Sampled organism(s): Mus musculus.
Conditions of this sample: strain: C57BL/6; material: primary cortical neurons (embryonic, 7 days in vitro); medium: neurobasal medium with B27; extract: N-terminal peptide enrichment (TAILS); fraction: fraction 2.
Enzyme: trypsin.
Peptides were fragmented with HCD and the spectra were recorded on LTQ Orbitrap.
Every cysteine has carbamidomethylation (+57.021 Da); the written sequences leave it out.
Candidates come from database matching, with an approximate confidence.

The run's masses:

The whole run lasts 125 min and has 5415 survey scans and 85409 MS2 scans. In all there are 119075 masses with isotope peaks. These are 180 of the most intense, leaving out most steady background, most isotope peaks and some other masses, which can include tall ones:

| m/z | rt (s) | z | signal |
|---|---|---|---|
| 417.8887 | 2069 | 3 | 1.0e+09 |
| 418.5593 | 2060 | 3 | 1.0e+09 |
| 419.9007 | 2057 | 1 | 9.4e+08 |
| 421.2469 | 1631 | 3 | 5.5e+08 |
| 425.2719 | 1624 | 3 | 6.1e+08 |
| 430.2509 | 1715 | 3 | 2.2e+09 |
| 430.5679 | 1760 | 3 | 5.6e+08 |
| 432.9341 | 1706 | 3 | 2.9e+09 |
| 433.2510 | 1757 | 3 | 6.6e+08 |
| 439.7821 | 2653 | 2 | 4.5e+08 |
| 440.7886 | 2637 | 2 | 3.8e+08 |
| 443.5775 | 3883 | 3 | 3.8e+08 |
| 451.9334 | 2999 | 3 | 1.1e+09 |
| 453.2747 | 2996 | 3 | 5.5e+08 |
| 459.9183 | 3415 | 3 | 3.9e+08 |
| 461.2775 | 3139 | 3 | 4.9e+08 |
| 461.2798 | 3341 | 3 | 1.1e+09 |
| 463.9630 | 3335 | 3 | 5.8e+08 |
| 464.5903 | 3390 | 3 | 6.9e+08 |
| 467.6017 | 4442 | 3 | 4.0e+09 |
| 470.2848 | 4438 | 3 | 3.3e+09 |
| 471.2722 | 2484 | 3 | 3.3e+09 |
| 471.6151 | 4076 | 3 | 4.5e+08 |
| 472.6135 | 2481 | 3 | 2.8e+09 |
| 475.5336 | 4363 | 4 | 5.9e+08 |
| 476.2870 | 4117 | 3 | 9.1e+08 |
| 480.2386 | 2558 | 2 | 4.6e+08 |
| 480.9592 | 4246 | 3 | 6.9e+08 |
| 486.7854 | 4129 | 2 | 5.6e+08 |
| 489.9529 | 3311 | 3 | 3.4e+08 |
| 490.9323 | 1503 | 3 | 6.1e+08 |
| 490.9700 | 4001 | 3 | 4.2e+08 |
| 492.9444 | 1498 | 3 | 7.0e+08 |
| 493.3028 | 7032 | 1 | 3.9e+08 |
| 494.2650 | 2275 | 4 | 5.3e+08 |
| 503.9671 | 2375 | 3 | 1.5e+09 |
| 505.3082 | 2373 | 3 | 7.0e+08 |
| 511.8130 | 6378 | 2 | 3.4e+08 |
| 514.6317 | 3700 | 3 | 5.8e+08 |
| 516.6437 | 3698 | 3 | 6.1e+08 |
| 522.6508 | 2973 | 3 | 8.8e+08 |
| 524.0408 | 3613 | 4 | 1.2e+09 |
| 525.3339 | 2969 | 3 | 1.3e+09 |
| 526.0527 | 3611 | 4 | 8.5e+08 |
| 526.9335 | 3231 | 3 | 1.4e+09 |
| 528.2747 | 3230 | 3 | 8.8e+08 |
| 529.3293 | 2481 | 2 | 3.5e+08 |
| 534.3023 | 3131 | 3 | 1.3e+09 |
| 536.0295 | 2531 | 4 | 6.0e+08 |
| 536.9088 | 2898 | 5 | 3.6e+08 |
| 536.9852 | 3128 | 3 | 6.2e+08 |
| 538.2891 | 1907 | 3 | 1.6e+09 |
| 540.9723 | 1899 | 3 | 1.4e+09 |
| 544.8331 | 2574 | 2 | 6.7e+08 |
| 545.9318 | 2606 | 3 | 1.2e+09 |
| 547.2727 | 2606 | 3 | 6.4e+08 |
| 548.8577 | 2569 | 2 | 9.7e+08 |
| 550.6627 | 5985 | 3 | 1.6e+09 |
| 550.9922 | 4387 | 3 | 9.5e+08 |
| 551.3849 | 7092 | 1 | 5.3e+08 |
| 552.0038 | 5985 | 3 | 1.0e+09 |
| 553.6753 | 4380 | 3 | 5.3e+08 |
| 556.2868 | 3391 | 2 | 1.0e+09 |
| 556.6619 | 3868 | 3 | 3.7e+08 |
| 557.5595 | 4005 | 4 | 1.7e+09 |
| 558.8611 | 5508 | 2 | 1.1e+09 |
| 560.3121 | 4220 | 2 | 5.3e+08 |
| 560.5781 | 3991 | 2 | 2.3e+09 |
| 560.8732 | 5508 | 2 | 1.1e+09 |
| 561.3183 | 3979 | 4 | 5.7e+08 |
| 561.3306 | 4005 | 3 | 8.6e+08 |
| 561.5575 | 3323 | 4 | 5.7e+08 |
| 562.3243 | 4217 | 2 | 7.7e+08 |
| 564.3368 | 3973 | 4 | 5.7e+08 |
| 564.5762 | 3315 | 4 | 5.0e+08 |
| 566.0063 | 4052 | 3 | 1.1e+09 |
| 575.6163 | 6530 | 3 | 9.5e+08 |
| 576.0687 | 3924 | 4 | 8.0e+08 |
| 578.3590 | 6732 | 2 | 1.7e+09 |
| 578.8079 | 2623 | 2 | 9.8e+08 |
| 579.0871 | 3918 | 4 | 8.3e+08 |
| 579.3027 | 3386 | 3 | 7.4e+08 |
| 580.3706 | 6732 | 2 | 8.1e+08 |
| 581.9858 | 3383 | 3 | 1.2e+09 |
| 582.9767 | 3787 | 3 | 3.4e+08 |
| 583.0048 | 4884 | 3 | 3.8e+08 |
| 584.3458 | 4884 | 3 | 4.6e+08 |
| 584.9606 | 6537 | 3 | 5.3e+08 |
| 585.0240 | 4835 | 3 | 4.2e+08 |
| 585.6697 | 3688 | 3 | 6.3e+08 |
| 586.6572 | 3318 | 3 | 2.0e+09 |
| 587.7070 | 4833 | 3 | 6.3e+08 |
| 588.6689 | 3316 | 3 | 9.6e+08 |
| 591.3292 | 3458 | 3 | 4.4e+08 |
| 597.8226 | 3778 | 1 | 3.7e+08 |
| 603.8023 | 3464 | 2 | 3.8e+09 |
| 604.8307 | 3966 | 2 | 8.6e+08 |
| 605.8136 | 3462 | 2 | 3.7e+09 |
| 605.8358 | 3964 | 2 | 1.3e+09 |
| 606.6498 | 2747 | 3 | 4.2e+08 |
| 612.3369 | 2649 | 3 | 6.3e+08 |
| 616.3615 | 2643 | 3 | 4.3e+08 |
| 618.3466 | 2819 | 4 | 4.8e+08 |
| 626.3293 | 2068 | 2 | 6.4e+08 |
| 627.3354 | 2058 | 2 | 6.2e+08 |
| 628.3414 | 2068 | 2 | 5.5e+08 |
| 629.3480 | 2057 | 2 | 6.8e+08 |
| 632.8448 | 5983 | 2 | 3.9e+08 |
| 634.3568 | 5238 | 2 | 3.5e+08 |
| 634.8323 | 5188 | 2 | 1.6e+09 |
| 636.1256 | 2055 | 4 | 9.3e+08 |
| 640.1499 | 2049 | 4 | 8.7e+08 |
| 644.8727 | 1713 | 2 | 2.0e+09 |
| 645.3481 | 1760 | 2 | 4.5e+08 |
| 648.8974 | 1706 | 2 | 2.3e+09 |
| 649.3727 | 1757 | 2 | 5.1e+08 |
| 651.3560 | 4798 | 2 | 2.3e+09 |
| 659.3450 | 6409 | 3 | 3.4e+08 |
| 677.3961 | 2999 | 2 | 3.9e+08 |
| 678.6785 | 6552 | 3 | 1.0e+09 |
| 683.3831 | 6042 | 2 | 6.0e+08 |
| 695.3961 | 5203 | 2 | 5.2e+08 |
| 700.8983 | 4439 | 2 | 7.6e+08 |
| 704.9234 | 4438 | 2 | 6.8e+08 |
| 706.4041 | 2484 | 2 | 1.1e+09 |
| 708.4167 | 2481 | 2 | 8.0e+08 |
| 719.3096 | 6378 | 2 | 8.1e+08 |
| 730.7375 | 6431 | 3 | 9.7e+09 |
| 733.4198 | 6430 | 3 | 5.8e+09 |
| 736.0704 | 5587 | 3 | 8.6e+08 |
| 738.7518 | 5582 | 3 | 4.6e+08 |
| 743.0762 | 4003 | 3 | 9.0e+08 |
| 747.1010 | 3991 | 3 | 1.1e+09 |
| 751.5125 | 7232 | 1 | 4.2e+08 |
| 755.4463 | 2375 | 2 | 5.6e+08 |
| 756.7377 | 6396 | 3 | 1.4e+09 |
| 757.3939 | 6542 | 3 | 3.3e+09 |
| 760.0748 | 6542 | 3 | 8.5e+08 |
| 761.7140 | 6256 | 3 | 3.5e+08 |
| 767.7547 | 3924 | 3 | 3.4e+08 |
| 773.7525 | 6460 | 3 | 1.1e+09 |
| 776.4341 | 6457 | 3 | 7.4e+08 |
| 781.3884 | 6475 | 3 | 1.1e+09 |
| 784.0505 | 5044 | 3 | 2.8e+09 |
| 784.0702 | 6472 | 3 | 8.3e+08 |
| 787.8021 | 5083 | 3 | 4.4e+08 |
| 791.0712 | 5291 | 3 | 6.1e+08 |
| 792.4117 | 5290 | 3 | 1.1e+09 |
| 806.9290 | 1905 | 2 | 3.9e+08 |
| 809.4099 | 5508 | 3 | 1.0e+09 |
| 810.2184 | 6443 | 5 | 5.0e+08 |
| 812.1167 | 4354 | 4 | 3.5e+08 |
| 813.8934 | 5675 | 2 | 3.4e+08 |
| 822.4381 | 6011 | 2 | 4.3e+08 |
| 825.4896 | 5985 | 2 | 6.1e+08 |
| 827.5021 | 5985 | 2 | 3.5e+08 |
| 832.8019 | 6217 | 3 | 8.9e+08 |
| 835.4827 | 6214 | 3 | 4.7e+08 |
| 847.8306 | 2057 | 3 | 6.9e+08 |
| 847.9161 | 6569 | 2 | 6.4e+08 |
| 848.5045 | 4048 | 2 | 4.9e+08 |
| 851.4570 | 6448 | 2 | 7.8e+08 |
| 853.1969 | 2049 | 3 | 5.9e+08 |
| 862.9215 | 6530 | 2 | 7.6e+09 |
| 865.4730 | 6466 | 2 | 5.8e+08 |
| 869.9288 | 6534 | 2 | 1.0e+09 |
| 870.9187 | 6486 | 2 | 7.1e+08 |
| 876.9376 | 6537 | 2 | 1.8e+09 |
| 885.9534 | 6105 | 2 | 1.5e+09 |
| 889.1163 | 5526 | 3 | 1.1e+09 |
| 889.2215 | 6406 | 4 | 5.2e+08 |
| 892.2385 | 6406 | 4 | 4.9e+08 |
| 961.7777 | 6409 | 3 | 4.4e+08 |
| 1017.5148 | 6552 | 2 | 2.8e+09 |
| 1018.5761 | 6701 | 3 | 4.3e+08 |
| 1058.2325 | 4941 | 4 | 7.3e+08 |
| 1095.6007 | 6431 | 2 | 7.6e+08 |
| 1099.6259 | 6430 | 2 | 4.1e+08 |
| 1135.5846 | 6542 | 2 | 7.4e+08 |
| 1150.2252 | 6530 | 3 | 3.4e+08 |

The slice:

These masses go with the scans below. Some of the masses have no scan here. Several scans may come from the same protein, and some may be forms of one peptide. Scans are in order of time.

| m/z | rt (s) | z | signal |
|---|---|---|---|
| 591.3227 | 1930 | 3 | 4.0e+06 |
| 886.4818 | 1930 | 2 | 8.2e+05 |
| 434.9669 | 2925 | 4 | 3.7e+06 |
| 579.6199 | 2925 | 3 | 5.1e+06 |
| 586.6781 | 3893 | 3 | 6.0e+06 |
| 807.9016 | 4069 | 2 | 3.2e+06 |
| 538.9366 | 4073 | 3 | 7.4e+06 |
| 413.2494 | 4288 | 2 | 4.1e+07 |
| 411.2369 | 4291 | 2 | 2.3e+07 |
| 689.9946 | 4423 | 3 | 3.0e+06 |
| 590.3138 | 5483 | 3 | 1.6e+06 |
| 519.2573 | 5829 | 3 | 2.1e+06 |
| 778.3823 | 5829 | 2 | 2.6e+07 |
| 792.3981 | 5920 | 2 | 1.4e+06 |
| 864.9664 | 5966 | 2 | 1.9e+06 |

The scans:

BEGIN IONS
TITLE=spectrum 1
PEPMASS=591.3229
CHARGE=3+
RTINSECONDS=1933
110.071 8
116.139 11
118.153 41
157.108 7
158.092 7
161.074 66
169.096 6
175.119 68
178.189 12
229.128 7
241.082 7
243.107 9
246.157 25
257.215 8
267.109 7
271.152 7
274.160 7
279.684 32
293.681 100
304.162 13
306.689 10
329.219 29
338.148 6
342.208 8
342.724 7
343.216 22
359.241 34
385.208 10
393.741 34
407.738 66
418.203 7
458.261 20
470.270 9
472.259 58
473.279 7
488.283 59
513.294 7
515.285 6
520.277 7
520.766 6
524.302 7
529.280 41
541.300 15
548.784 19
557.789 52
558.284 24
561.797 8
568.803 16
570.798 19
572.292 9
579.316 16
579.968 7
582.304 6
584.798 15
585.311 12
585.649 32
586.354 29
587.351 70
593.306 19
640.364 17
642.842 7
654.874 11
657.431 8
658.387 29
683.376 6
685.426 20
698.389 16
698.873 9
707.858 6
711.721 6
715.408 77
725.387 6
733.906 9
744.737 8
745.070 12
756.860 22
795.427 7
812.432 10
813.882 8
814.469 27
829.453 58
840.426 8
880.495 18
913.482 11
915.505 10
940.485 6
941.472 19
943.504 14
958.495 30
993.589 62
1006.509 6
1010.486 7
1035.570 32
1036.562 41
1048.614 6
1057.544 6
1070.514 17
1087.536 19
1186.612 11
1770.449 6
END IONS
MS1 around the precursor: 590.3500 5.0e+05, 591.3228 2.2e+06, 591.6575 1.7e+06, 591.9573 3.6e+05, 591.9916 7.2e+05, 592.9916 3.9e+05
Assigned peaks: y1-H2O 157.108; y1-NH3 158.092; y1 175.119; y2-NH3 229.128; int NGA 243.107; y2 246.157; b5 2+ 293.681; b6 2+ 343.216; y3 359.241; b7 2+ 407.738; y4-H2O 470.270; b8 2+ 472.259; y4 488.283; b9-H2O 2+ 520.277; b9-NH3 2+ 520.766; b9 2+ 529.280; b10-H2O 2+ 548.784; b10 2+ 557.789; b11-NH3 2+ 584.798; precursor-NH3 3+ 585.649; b5 586.354; y5 587.351; b11 2+ 593.306; b12 2+ 642.842; a6 657.431; y6 658.387; b6 685.426; y7-NH3 698.389; y7 715.408; y8-NH3 812.432; b7 814.469; y8 829.453; y9-H2O 940.485; y9-NH3 941.472; b8 943.504; y9 958.495; b9 1057.544; y10-NH3 1070.514; y10 1087.536; y11 1186.612
Hits:
1. K[+28.0313]GK[+28.0313]SEVEENGAVEIAR, 0.50
2. [+28.0313]-KGK[+28.0313]SEVEENGAVEIAR, 0.35
Source protein: cAMP-dependent protein kinase type II-beta regulatory subunit (Prkar2b, P31324)

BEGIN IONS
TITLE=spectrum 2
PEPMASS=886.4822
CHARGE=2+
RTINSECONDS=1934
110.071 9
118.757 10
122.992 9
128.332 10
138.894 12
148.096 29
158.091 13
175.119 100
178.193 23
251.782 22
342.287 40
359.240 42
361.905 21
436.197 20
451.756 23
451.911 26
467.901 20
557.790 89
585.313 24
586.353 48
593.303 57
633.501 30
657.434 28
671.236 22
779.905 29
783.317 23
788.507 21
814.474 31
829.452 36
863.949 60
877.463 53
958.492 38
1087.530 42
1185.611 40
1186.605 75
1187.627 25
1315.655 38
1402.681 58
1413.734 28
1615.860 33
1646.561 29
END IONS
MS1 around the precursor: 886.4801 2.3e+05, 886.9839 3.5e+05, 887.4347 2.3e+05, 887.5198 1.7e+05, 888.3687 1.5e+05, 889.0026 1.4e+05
Assigned peaks: y1-NH3 158.091; y1 175.119; a3 342.287; y3 359.240; b10 2+ 557.790; b5 586.353; b11 2+ 593.303; y14 2+ 779.905; b7 814.474; y8 829.452; precursor-H2O 2+ 877.463; y9 958.492; y10 1087.530; b11 1185.611; y11 1186.605; y12 1315.655; y13 1402.681; b13 1413.734
Hits:
1. K[+28.0313]GK[+28.0313]SEVEENGAVEIAR, 0.85
Source protein: cAMP-dependent protein kinase type II-beta regulatory subunit (Prkar2b, P31324)

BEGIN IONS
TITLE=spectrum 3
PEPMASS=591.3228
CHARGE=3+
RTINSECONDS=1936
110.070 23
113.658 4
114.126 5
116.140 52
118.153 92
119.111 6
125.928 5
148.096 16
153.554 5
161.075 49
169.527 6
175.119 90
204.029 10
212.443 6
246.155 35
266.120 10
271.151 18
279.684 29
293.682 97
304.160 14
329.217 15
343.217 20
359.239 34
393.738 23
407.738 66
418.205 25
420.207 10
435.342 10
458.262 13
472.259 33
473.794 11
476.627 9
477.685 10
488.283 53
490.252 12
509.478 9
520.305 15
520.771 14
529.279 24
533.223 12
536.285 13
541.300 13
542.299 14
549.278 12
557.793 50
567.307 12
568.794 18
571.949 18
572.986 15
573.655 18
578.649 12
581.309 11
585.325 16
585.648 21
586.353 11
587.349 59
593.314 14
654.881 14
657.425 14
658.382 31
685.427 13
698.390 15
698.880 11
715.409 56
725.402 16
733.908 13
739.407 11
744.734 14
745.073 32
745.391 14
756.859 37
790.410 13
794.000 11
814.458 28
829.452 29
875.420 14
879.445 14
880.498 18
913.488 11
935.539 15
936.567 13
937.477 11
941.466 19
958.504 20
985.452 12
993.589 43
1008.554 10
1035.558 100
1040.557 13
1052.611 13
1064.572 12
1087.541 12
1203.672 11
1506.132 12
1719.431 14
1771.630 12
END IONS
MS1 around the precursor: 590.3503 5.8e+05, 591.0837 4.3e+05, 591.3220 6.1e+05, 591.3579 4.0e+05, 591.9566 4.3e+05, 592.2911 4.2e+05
Same neutral mass as scan 2, at another charge and at about the same time. Recurring here: scan 2's b7, b10 2+, b11 2+, y1, y3, y8, y9 and y10.
Assigned peaks: y1 175.119; y2 246.155; b5 2+ 293.682; b6 2+ 343.217; y3 359.239; b7 2+ 407.738; b8 2+ 472.259; y4 488.283; b9-NH3 2+ 520.771; b9 2+ 529.279; b10-NH3 2+ 549.278; b10 2+ 557.793; precursor-H2O 3+ 585.325; precursor-NH3 3+ 585.648; b5 586.353; y5 587.349; b11 2+ 593.314; a6 657.425; y6 658.382; b6 685.427; y7-NH3 698.390; y7 715.409; b15-H2O 2+ 790.410; b7 814.458; y8 829.452; y9-NH3 941.466; y9 958.504; y10 1087.541
Hits:
1. K[+28.0313]GK[+28.0313]SEVEENGAVEIAR, 0.75
2. [+28.0313]-KGK[+28.0313]SEVEENGAVEIAR, 0.10
Source protein: cAMP-dependent protein kinase type II-beta regulatory subunit (Prkar2b, P31324)

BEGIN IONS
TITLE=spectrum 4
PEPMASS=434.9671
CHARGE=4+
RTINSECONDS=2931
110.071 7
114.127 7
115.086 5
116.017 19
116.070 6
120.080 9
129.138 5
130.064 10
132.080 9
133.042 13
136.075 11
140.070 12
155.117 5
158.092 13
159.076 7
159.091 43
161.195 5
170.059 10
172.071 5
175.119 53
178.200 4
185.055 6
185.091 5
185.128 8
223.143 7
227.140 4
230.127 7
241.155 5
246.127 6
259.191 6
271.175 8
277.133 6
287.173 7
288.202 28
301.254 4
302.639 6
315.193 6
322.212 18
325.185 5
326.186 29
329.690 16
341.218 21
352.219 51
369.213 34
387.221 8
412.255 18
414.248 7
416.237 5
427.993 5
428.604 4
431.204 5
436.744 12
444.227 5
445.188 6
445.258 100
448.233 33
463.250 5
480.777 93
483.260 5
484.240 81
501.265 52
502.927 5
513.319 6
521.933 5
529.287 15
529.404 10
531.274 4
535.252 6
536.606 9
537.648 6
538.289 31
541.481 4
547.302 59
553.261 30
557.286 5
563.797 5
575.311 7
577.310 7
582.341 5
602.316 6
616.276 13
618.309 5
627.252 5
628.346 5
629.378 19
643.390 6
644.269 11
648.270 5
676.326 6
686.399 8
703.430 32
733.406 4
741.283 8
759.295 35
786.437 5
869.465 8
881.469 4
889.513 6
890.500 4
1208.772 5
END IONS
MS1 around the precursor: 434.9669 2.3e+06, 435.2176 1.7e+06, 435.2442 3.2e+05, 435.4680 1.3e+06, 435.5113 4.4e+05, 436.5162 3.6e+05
Assigned peaks: immonium C(cam) 133.042; y1-NH3 158.092; immonium W 159.091; y1 175.119; y2-NH3 271.175; y2 288.202; y5 2+ 352.219; b3-H2O 369.213; b3 387.221; int AWK[+28.0313] 414.248; y3-NH3 431.204; y6-NH3 2+ 436.744; y6 2+ 445.258; y3 448.233; y7 2+ 480.777; b4-H2O 484.240; y11 3+ 502.927; int AWK[+28.0313]V 513.319; y8-H2O 2+ 529.287; y12 3+ 536.606; y8 2+ 538.289; y4 547.302; int WK[+28.0313]VC 602.316; y9 2+ 618.309; b5-H2O 644.269; y5-NH3 686.399; y5 703.430; b6-H2O 759.295; y6 889.513
Hits:
1. ETK[+28.0313]DCDAWK[+28.0313]VCLR, 0.85
Source protein: Ornithine aminotransferase, mitochondrial (Oat, P29758)

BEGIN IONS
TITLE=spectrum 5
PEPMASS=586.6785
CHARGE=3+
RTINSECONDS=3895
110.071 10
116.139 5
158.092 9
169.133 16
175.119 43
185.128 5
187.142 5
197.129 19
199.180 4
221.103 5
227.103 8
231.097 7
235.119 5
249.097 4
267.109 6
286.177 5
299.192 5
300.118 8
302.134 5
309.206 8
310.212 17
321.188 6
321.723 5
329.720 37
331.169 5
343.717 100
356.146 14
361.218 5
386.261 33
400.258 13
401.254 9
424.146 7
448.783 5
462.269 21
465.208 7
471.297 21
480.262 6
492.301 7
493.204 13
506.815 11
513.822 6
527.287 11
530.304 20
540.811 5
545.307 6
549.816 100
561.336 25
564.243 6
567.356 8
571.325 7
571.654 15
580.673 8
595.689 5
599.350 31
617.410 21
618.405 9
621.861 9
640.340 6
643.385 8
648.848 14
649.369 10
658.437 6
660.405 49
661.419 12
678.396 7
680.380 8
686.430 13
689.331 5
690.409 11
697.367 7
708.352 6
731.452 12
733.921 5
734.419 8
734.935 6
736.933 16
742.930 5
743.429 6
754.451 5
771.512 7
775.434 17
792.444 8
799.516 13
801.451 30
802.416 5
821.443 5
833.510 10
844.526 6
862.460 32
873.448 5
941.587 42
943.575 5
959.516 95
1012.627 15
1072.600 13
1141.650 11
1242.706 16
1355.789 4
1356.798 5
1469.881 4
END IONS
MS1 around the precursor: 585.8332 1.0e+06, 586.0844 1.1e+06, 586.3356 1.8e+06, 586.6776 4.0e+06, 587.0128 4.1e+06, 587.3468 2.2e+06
Assigned peaks: y1-NH3 158.092; y1 175.119; b2 286.177; int PSD 300.118; int SDV 302.134; b5 2+ 343.717; y3 361.218; b6 2+ 400.258; b7 2+ 448.783; y4 462.269; y9 2+ 480.262; b8 2+ 492.301; b4 530.304; b9-H2O 2+ 540.811; b9 2+ 549.816; y5 561.336; precursor-H2O 3+ 580.673; b10 2+ 599.350; y6-NH3 643.385; a5 658.437; y6 660.405; y12 2+ 680.380; b5 686.430; b12-H2O 2+ 690.409; b13-H2O 2+ 733.921; b13-NH3 2+ 734.419; y13 2+ 736.933; b13 2+ 742.930; b13 2+ iso1 743.429; a6 771.512; y7 775.434; b14 2+ 792.444; b6 799.516; y14 2+ 801.451; y8 862.460; y9 959.516; y10 1072.600
Hits:
1. [+28.0313]-KELMK[+28.0313]LPSDVVTSVR, 0.85
Source protein: Ornithine aminotransferase, mitochondrial (Oat, P29758)

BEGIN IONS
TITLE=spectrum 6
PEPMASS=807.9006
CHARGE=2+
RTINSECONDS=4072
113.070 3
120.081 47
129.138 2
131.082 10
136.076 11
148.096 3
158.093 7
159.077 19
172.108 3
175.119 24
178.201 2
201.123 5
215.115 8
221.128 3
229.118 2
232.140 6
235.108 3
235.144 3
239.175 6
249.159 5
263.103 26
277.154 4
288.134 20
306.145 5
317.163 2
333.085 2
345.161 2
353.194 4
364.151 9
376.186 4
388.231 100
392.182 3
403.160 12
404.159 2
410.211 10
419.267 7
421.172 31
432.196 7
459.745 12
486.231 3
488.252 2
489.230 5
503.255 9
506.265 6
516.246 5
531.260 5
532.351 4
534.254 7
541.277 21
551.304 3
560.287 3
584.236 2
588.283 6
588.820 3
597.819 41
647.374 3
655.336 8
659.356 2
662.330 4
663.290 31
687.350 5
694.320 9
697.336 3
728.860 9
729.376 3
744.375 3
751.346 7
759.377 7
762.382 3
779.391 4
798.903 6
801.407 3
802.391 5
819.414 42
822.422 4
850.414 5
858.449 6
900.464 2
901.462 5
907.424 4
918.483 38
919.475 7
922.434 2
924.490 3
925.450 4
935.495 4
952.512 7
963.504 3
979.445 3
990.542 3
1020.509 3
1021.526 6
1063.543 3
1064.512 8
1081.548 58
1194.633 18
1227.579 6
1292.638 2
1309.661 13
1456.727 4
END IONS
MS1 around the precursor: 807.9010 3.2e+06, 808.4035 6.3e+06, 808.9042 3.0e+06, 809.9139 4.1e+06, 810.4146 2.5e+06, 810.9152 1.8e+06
Assigned peaks: immonium F 120.081; a2 131.082; immonium Y 136.076; y1-NH3 158.093; b2 159.077; y1 175.119; int DI-CO 201.123; y2-NH3 215.115; int DI 229.118; y2 232.140; int FD-CO 235.108; int IY-CO 249.159; int FD 263.103; int IY 277.154; b3-H2O 288.134; b3 306.145; int K[+28.0313]C 317.163; int CDG 333.085; int TFD 364.151; int FDI 376.186; y4 388.231; int DIY 392.182; b4-H2O 403.160; y7 2+ 410.211; int YVK[+28.0313] 419.267; b4 421.172; y8 2+ 459.745; y5-NH3 486.231; y5 503.255; a5 506.265; b5-H2O 516.246; int VK[+28.0313]CD 531.260; int IYVK[+28.0313] 532.351; b5 534.254; y9 2+ 541.277; y10 2+ 597.819; y11 2+ 655.336; y6 663.290; y12 2+ 728.860; y13 2+ 779.391; precursor-H2O 2+ 798.903; y7-H2O 801.407; y7-NH3 802.391; y7 819.414; y8-NH3 901.462; y8 918.483; b8-NH3 935.495; b8 952.512; y9-H2O 1063.543; y9-NH3 1064.512; y9 1081.548; y10 1194.633; b10 1227.579; y11-NH3 1292.638; y11 1309.661; y12 1456.727
Hits:
1. GTFDIYVK[+28.0313]CDGVGR, 0.90
Source protein: cAMP-dependent protein kinase type II-beta regulatory subunit (Prkar2b, P31324)

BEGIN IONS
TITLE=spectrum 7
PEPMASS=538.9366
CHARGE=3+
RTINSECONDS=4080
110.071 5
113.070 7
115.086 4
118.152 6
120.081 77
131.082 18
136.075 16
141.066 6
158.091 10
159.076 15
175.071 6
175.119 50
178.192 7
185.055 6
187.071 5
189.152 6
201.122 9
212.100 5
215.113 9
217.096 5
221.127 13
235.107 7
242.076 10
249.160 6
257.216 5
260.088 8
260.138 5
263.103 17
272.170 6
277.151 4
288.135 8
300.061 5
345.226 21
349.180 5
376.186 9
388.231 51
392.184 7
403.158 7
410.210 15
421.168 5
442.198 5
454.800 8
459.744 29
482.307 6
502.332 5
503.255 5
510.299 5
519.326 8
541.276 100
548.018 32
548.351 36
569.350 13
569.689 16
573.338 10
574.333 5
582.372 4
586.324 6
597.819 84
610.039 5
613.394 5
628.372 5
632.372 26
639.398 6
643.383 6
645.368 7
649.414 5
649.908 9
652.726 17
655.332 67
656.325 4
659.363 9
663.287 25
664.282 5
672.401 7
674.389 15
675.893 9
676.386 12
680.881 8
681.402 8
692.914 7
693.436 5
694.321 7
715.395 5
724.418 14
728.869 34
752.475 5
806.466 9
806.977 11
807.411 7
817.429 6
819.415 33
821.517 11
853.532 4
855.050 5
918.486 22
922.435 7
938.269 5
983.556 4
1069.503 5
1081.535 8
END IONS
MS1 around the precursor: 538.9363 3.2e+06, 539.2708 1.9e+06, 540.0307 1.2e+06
Same neutral mass as scan 6, in a different charge state and at about the same time. Recurring here: that scan's y7 2+, y8, y8 2+, y9, y9 2+, y10 2+, y11 2+ and y12 2+.
Assigned peaks: immonium F 120.081; a2 131.082; immonium Y 136.075; b2-H2O 141.066; y1-NH3 158.091; b2 159.076; y1 175.119; y2-NH3 215.113; int FD-CO 235.107; int FD 263.103; b3-H2O 288.135; int FDI 376.186; y4 388.231; int DIY 392.184; b4-H2O 403.158; y7 2+ 410.210; b4 421.168; y8 2+ 459.744; y5 503.255; y9 2+ 541.276; y10 2+ 597.819; y11 2+ 655.332; y6 663.287; y12 2+ 728.869; y7 819.415; y8 918.486; y9 1081.535
Hits:
1. GTFDIYVK[+28.0313]CDGVGR, 0.90
Source protein: cAMP-dependent protein kinase type II-beta regulatory subunit (Prkar2b, P31324)

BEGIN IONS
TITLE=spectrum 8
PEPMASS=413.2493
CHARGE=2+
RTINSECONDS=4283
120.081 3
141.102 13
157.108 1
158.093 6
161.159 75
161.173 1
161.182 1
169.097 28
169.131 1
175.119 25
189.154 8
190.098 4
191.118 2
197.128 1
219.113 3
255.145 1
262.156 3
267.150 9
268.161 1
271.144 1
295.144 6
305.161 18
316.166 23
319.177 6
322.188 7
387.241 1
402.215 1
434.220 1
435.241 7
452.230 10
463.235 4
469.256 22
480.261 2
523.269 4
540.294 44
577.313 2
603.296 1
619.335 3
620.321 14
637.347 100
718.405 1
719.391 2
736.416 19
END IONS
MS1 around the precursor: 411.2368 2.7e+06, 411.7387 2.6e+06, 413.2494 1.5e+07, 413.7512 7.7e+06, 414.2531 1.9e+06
Assigned peaks: immonium F 120.081; int PA-CO 141.102; y1-H2O 157.108; y1-NH3 158.093; a2 161.159; int PA 169.097; y1 175.119; b2 189.154; int AF-CO 191.118; int VP 197.128; int AF 219.113; int FF-CO 267.150; int FF 295.144; y2-NH3 305.161; int PAF 316.166; y5 2+ 319.177; y2 322.188; y3-NH3 452.230; int PAFF 463.235; y3 469.256; y4-NH3 523.269; y4 540.294; y5-NH3 620.321; y5 637.347; y6-NH3 719.391; y6 736.416
Hits:
1. [+32.0564]-GVPAFFR, 0.90
Source protein: 5'-3' exoribonuclease 2 (Xrn2, Q9DBR1) (or a close relative)

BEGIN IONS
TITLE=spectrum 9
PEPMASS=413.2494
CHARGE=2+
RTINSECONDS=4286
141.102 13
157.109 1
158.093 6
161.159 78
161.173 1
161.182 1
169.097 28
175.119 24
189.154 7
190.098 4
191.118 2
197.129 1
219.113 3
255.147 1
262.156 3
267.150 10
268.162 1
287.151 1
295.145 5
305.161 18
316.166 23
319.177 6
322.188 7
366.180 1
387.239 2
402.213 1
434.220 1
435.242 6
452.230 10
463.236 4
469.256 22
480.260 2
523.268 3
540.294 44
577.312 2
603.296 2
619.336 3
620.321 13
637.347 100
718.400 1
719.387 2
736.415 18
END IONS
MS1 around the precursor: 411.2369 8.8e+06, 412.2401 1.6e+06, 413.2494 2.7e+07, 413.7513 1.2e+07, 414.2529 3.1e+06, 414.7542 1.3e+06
Same precursor as scan 8 and at about the same time. Recurring here: that scan's b2, y1, y2, y3, y4, y5, y5 2+ and y6.
Assigned peaks: int PA-CO 141.102; y1-H2O 157.109; y1-NH3 158.093; a2 161.159; int PA 169.097; y1 175.119; b2 189.154; int AF-CO 191.118; int VP 197.129; int AF 219.113; int FF-CO 267.150; int FF 295.145; y2-NH3 305.161; int PAF 316.166; y5 2+ 319.177; y2 322.188; int AFF 366.180; y3-NH3 452.230; int PAFF 463.236; y3 469.256; y4-NH3 523.268; y4 540.294; y5-NH3 620.321; y5 637.347; y6-NH3 719.387; y6 736.415
Hits:
1. [+32.0564]-GVPAFFR, 0.90
Source protein: 5'-3' exoribonuclease 2 (Xrn2, Q9DBR1) (or a close relative)

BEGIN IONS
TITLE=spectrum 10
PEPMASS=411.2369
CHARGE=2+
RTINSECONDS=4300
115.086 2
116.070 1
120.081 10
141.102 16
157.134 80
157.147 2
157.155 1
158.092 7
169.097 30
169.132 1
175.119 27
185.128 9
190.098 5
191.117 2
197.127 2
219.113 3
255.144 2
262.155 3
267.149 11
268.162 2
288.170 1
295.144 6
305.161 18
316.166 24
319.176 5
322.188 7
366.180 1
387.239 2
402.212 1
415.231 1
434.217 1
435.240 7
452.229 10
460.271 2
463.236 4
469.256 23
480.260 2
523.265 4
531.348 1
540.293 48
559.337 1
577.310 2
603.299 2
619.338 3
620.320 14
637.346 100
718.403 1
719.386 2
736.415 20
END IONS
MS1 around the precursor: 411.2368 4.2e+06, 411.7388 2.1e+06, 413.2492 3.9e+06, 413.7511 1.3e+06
Relative to scan 8, this peptide measures about 4.02 Da lighter. The peaks in common include scan 8's y1, y2, y3, y4, y5, y5 2+ and y6. Moved by the same mass: scan 8's b2 to 185.128.
Assigned peaks: immonium F 120.081; int PA-CO 141.102; a2 157.134; y1-NH3 158.092; int PA 169.097; int VP-CO 169.132; y1 175.119; b2 185.128; int AF-CO 191.117; int VP 197.127; int AF 219.113; int FF-CO 267.149; int FF 295.144; y2-NH3 305.161; int PAF 316.166; y5 2+ 319.176; y2 322.188; int AFF 366.180; int VPAF 415.231; y3-NH3 452.229; int PAFF 463.236; y3 469.256; y4-NH3 523.265; y4 540.293; y5-NH3 620.320; y5 637.346; y6-NH3 719.386; y6 736.415
Hits:
1. [+28.0313]-GVPAFFR, 0.90
Source protein: 5'-3' exoribonuclease 2 (Xrn2, Q9DBR1) (or a close relative)

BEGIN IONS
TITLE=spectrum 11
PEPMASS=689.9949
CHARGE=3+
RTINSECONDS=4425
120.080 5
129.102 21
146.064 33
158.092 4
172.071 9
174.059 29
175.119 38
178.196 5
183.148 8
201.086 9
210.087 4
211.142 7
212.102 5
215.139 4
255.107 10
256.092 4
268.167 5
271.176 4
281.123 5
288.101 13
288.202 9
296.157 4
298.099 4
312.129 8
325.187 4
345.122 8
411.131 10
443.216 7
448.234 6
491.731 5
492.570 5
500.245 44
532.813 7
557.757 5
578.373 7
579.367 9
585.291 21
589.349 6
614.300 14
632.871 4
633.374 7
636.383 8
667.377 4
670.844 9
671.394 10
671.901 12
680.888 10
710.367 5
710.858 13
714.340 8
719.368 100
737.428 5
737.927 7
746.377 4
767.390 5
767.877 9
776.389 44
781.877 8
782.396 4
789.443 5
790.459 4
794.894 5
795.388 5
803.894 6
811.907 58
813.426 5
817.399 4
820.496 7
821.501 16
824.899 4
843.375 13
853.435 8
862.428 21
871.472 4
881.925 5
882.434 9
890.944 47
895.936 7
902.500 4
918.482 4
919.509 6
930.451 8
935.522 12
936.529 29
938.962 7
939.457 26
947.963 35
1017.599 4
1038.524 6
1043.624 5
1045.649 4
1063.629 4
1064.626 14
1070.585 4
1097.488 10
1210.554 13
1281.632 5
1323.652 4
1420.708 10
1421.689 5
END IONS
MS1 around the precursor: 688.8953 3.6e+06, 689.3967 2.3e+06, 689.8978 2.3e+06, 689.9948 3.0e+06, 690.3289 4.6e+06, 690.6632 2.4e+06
Assigned peaks: a1 146.064; y1-NH3 158.092; int NG 172.071; b1 174.059; y1 175.119; int PL-CO 183.148; int PL 211.142; int NP 212.102; y2-NH3 271.176; b2 288.101; y2 288.202; int HC 298.099; int NPL 325.187; b3 345.122; y3 448.234; y7-NH3 2+ 491.731; y7 2+ 500.245; y8 2+ 557.757; y4 585.291; y9 2+ 614.300; y10 2+ 670.844; y11-H2O 2+ 710.367; y11-NH3 2+ 710.858; y5 714.340; y11 2+ 719.368; y12-H2O 2+ 767.390; y12-NH3 2+ 767.877; y12 2+ 776.389; y13 2+ 811.907; y6 843.375; y14-H2O 2+ 853.435; y14 2+ 862.428; y15-H2O 2+ 881.925; y15-NH3 2+ 882.434; y15 2+ 890.944; y16-H2O 2+ 938.962; y16-NH3 2+ 939.457; y16 2+ 947.963; y8-NH3 1097.488; y9-NH3 1210.554; y10-NH3 1323.652; y11-NH3 1420.708
Hits:
1. [+42.0106]-MNGTANPLLDREEHCLR, 0.99
Source protein: ELL-associated factor 1 (Eaf1, Q9D4C5)

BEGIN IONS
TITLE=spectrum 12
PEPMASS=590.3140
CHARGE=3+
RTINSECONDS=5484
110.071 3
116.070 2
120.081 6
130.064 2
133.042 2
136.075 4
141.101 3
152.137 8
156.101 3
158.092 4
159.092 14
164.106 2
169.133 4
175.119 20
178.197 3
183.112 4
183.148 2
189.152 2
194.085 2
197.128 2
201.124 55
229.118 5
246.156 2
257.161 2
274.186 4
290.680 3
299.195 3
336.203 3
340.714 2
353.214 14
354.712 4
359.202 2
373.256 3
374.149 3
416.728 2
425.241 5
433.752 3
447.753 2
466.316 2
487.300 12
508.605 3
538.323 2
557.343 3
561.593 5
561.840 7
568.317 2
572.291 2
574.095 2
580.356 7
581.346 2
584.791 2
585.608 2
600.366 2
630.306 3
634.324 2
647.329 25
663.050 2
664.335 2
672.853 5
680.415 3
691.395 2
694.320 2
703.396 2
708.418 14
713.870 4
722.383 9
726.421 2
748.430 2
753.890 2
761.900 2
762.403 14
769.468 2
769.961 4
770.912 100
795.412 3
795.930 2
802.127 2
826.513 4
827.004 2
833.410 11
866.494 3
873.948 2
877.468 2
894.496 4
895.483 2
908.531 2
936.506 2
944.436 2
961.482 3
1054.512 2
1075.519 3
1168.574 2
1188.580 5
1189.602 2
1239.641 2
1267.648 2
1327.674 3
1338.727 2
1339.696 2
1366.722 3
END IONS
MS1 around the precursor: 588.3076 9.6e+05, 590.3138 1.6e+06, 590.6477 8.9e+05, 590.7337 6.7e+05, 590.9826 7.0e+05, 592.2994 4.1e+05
Assigned peaks: immonium C(cam) 133.042; y1-NH3 158.092; immonium W 159.092; int PV-CO 169.133; y1 175.119; int PV 197.128; a2 201.124; b2 229.118; y2-NH3 257.161; y2 274.186; y3 373.256; int CNV 374.149; b4 425.241; int LPVR 466.316; y4 487.300; int PVRLN 580.356; b5 581.346; y5-NH3 630.306; y5 647.329; y10-NH3 2+ 664.335; y10 2+ 672.853; int PVRLNQ 708.418; y11-NH3 2+ 713.870; y11 2+ 722.383; y12-NH3 2+ 762.403; y12 2+ 770.912; y6 833.410; y7-NH3 944.436; y8 1075.519; y10-NH3 1327.674
Hits:
1. DLPVRLNQWCNVVR, 0.99
Source protein: Bifunctional glutamate/proline--tRNA ligase (Eprs1, Q8CGC7)

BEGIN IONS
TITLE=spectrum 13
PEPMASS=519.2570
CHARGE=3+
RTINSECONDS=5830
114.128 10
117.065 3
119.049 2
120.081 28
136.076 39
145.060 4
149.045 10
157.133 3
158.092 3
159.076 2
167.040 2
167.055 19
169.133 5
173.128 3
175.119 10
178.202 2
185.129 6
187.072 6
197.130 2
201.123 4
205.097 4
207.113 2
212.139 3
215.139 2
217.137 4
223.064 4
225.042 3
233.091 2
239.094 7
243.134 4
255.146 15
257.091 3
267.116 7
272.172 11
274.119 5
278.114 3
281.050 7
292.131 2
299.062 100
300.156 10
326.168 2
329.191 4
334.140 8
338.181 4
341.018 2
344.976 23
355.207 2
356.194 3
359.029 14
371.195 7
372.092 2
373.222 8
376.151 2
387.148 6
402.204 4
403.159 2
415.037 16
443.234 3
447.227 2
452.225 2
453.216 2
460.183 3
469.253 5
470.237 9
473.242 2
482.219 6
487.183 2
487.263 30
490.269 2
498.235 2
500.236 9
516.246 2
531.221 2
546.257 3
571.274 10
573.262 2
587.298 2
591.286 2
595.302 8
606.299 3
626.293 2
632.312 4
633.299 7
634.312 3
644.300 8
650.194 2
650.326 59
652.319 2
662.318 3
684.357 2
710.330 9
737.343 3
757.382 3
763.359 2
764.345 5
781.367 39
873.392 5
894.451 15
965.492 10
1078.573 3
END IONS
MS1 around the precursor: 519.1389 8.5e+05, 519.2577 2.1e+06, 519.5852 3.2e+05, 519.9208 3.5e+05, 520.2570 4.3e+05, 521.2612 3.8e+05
Assigned peaks: a2 117.065; immonium F 120.081; immonium Y 136.076; b2 145.060; int LA-CO 157.133; y1-NH3 158.092; int GE-CO 159.076; y1 175.119; int LA 185.129; int GE 187.072; int FG 205.097; int EL-CO 215.139; int EL 243.134; y2-NH3 255.146; y2 272.172; b3-H2O 274.119; int YN 278.114; b3 292.131; int GEL 300.156; int FGE 334.140; y3-H2O 355.207; y3-NH3 356.194; int GELA 371.195; y3 373.222; int FGEL 447.227; b5-H2O 460.183; y4-H2O 469.253; y4-NH3 470.237; y4 487.263; b6-H2O 573.262; b6 591.286; y10-H2O 2+ 595.302; y5-H2O 632.312; y5-NH3 633.299; b7-H2O 644.300; y5 650.326; b7 662.318; b8-H2O 757.382; y6-H2O 763.359; y6-NH3 764.345; y6 781.367; y7 894.451; y8 965.492; y9 1078.573
Hits:
1. GSFGELALMYNTPR, 0.99
Source protein: cAMP-dependent protein kinase type II-beta regulatory subunit (Prkar2b, P31324) (or a close relative)

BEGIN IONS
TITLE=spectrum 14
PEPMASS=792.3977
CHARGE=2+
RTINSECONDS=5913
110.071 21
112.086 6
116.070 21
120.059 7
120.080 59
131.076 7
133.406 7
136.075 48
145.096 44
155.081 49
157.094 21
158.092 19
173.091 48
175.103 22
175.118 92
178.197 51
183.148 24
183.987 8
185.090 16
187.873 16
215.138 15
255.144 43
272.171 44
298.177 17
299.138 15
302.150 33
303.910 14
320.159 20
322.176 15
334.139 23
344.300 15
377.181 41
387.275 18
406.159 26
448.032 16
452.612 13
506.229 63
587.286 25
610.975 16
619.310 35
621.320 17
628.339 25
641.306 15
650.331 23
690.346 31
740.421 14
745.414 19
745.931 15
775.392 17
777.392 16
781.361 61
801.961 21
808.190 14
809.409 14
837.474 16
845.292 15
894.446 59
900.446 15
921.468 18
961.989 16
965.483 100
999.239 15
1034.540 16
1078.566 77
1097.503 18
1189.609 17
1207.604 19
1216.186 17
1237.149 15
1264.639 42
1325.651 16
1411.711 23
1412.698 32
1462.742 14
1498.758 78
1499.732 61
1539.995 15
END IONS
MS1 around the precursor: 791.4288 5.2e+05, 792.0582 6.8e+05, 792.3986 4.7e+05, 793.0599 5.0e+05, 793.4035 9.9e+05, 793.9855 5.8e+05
Compared with scan 13, the neutral mass is about 28.03 Da heavier. The peaks in common include scan 13's y1, y2, y5, y6, y7, y8 and y9. Moved by the same mass: scan 13's b2 to 173.091, b3 to 320.159, b6 to 619.310, b7 to 690.346.
Assigned peaks: immonium R-NH3 112.086; immonium F 120.080; immonium Y 136.075; a2 145.096; b2-H2O 155.081; y1-NH3 158.092; b2 173.091; y1 175.118; y2-NH3 255.144; y2 272.171; b3-H2O 302.150; b3 320.159; int FGE 334.139; b4 377.181; b5 506.229; b6 619.310; y5 650.331; b7 690.346; y6 781.361; y7 894.446; y8 965.483; y9 1078.566; y10-H2O 1189.609; y10 1207.604; y11 1264.639; y12 1411.711; y13 1498.758
Hits:
1. [+28.0313]-GSFGELALMYNTPR, 0.90
Source protein: cAMP-dependent protein kinase type II-beta regulatory subunit (Prkar2b, P31324) (or a close relative)

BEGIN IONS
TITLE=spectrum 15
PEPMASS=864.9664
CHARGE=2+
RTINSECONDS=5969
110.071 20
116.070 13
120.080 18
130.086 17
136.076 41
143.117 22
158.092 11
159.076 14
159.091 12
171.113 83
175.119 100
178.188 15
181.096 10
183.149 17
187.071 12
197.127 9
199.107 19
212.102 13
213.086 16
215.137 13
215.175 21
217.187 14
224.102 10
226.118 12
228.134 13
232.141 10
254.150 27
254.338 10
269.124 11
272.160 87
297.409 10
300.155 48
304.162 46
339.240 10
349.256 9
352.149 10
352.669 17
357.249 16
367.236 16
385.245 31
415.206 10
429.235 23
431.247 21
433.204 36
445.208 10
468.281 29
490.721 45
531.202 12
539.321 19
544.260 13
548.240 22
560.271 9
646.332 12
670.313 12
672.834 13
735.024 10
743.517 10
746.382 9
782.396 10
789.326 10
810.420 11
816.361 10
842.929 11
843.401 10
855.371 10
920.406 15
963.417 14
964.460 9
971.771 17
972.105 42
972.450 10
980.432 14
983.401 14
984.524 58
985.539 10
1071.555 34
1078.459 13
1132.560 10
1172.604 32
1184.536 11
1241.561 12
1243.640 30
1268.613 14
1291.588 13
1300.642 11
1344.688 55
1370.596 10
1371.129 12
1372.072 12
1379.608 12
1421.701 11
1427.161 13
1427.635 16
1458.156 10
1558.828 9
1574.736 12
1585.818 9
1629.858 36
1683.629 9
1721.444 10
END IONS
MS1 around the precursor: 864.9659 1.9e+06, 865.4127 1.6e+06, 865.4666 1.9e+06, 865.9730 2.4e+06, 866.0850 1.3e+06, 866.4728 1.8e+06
Assigned peaks: a2 143.117; y1-NH3 158.092; immonium W 159.091; b2 171.113; y1 175.119; int PGA 226.118; b3-H2O 254.150; b3 272.160; a4 357.249; b4-H2O 367.236; b4 385.245; b5-H2O 468.281; b6-H2O 539.321; y5 646.332; y9 984.524; y10 1071.555; y11 1172.604; y12 1243.640; y13 1344.688; y15 1558.828; y16 1629.858
Hits:
1. [+28.0313]-AATITATSPGALWGLDR, 0.90
Source protein: cAMP-dependent protein kinase type II-beta regulatory subunit (Prkar2b, P31324)

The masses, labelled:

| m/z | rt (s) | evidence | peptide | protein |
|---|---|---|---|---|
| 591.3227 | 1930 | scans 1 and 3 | K[+28.0313]GK[+28.0313]SEVEENGAVEIAR (site uncertain) | Prkar2b |
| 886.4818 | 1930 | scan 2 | K[+28.0313]GK[+28.0313]SEVEENGAVEIAR | Prkar2b |
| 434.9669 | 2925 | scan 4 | ETK[+28.0313]DCDAWK[+28.0313]VCLR | Oat |
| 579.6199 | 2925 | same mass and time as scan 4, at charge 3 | ETK[+28.0313]DCDAWK[+28.0313]VCLR | Oat |
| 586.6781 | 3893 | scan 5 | [+28.0313]-KELMK[+28.0313]LPSDVVTSVR | Oat |
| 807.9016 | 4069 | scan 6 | GTFDIYVK[+28.0313]CDGVGR | Prkar2b |
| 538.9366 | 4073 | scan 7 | GTFDIYVK[+28.0313]CDGVGR | Prkar2b |
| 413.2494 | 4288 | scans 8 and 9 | [+32.0564]-GVPAFFR | Xrn2 (or a close relative) |
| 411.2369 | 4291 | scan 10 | [+28.0313]-GVPAFFR | Xrn2 (or a close relative) |
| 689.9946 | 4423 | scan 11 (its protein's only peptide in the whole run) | [+42.0106]-MNGTANPLLDREEHCLR | Eaf1 (rests on one peptide) |
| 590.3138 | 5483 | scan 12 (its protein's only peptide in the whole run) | DLPVRLNQWCNVVR | Eprs1 (rests on one peptide) |
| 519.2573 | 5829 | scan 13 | GSFGELALMYNTPR | Prkar2b (or a close relative) |
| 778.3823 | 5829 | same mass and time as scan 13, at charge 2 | GSFGELALMYNTPR | Prkar2b (or a close relative) |
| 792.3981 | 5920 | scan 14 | [+28.0313]-GSFGELALMYNTPR | Prkar2b (or a close relative) |
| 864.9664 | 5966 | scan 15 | [+28.0313]-AATITATSPGALWGLDR | Prkar2b |

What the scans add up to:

- Scans 1, 2, 3, 6, 7, 13, 14 and 15: 4 peptides of cAMP-dependent protein kinase type II-beta regulatory subunit (Prkar2b, P31324). These scans cover residues 195-208, 217-247 and 326-341 of its 416 residues. 1 of the peptides could also come from a close relative.
- Scans 4 and 5: 2 peptides of Ornithine aminotransferase, mitochondrial (Oat, P29758). These scans cover residues 358-372 and 384-396 of its 439 residues.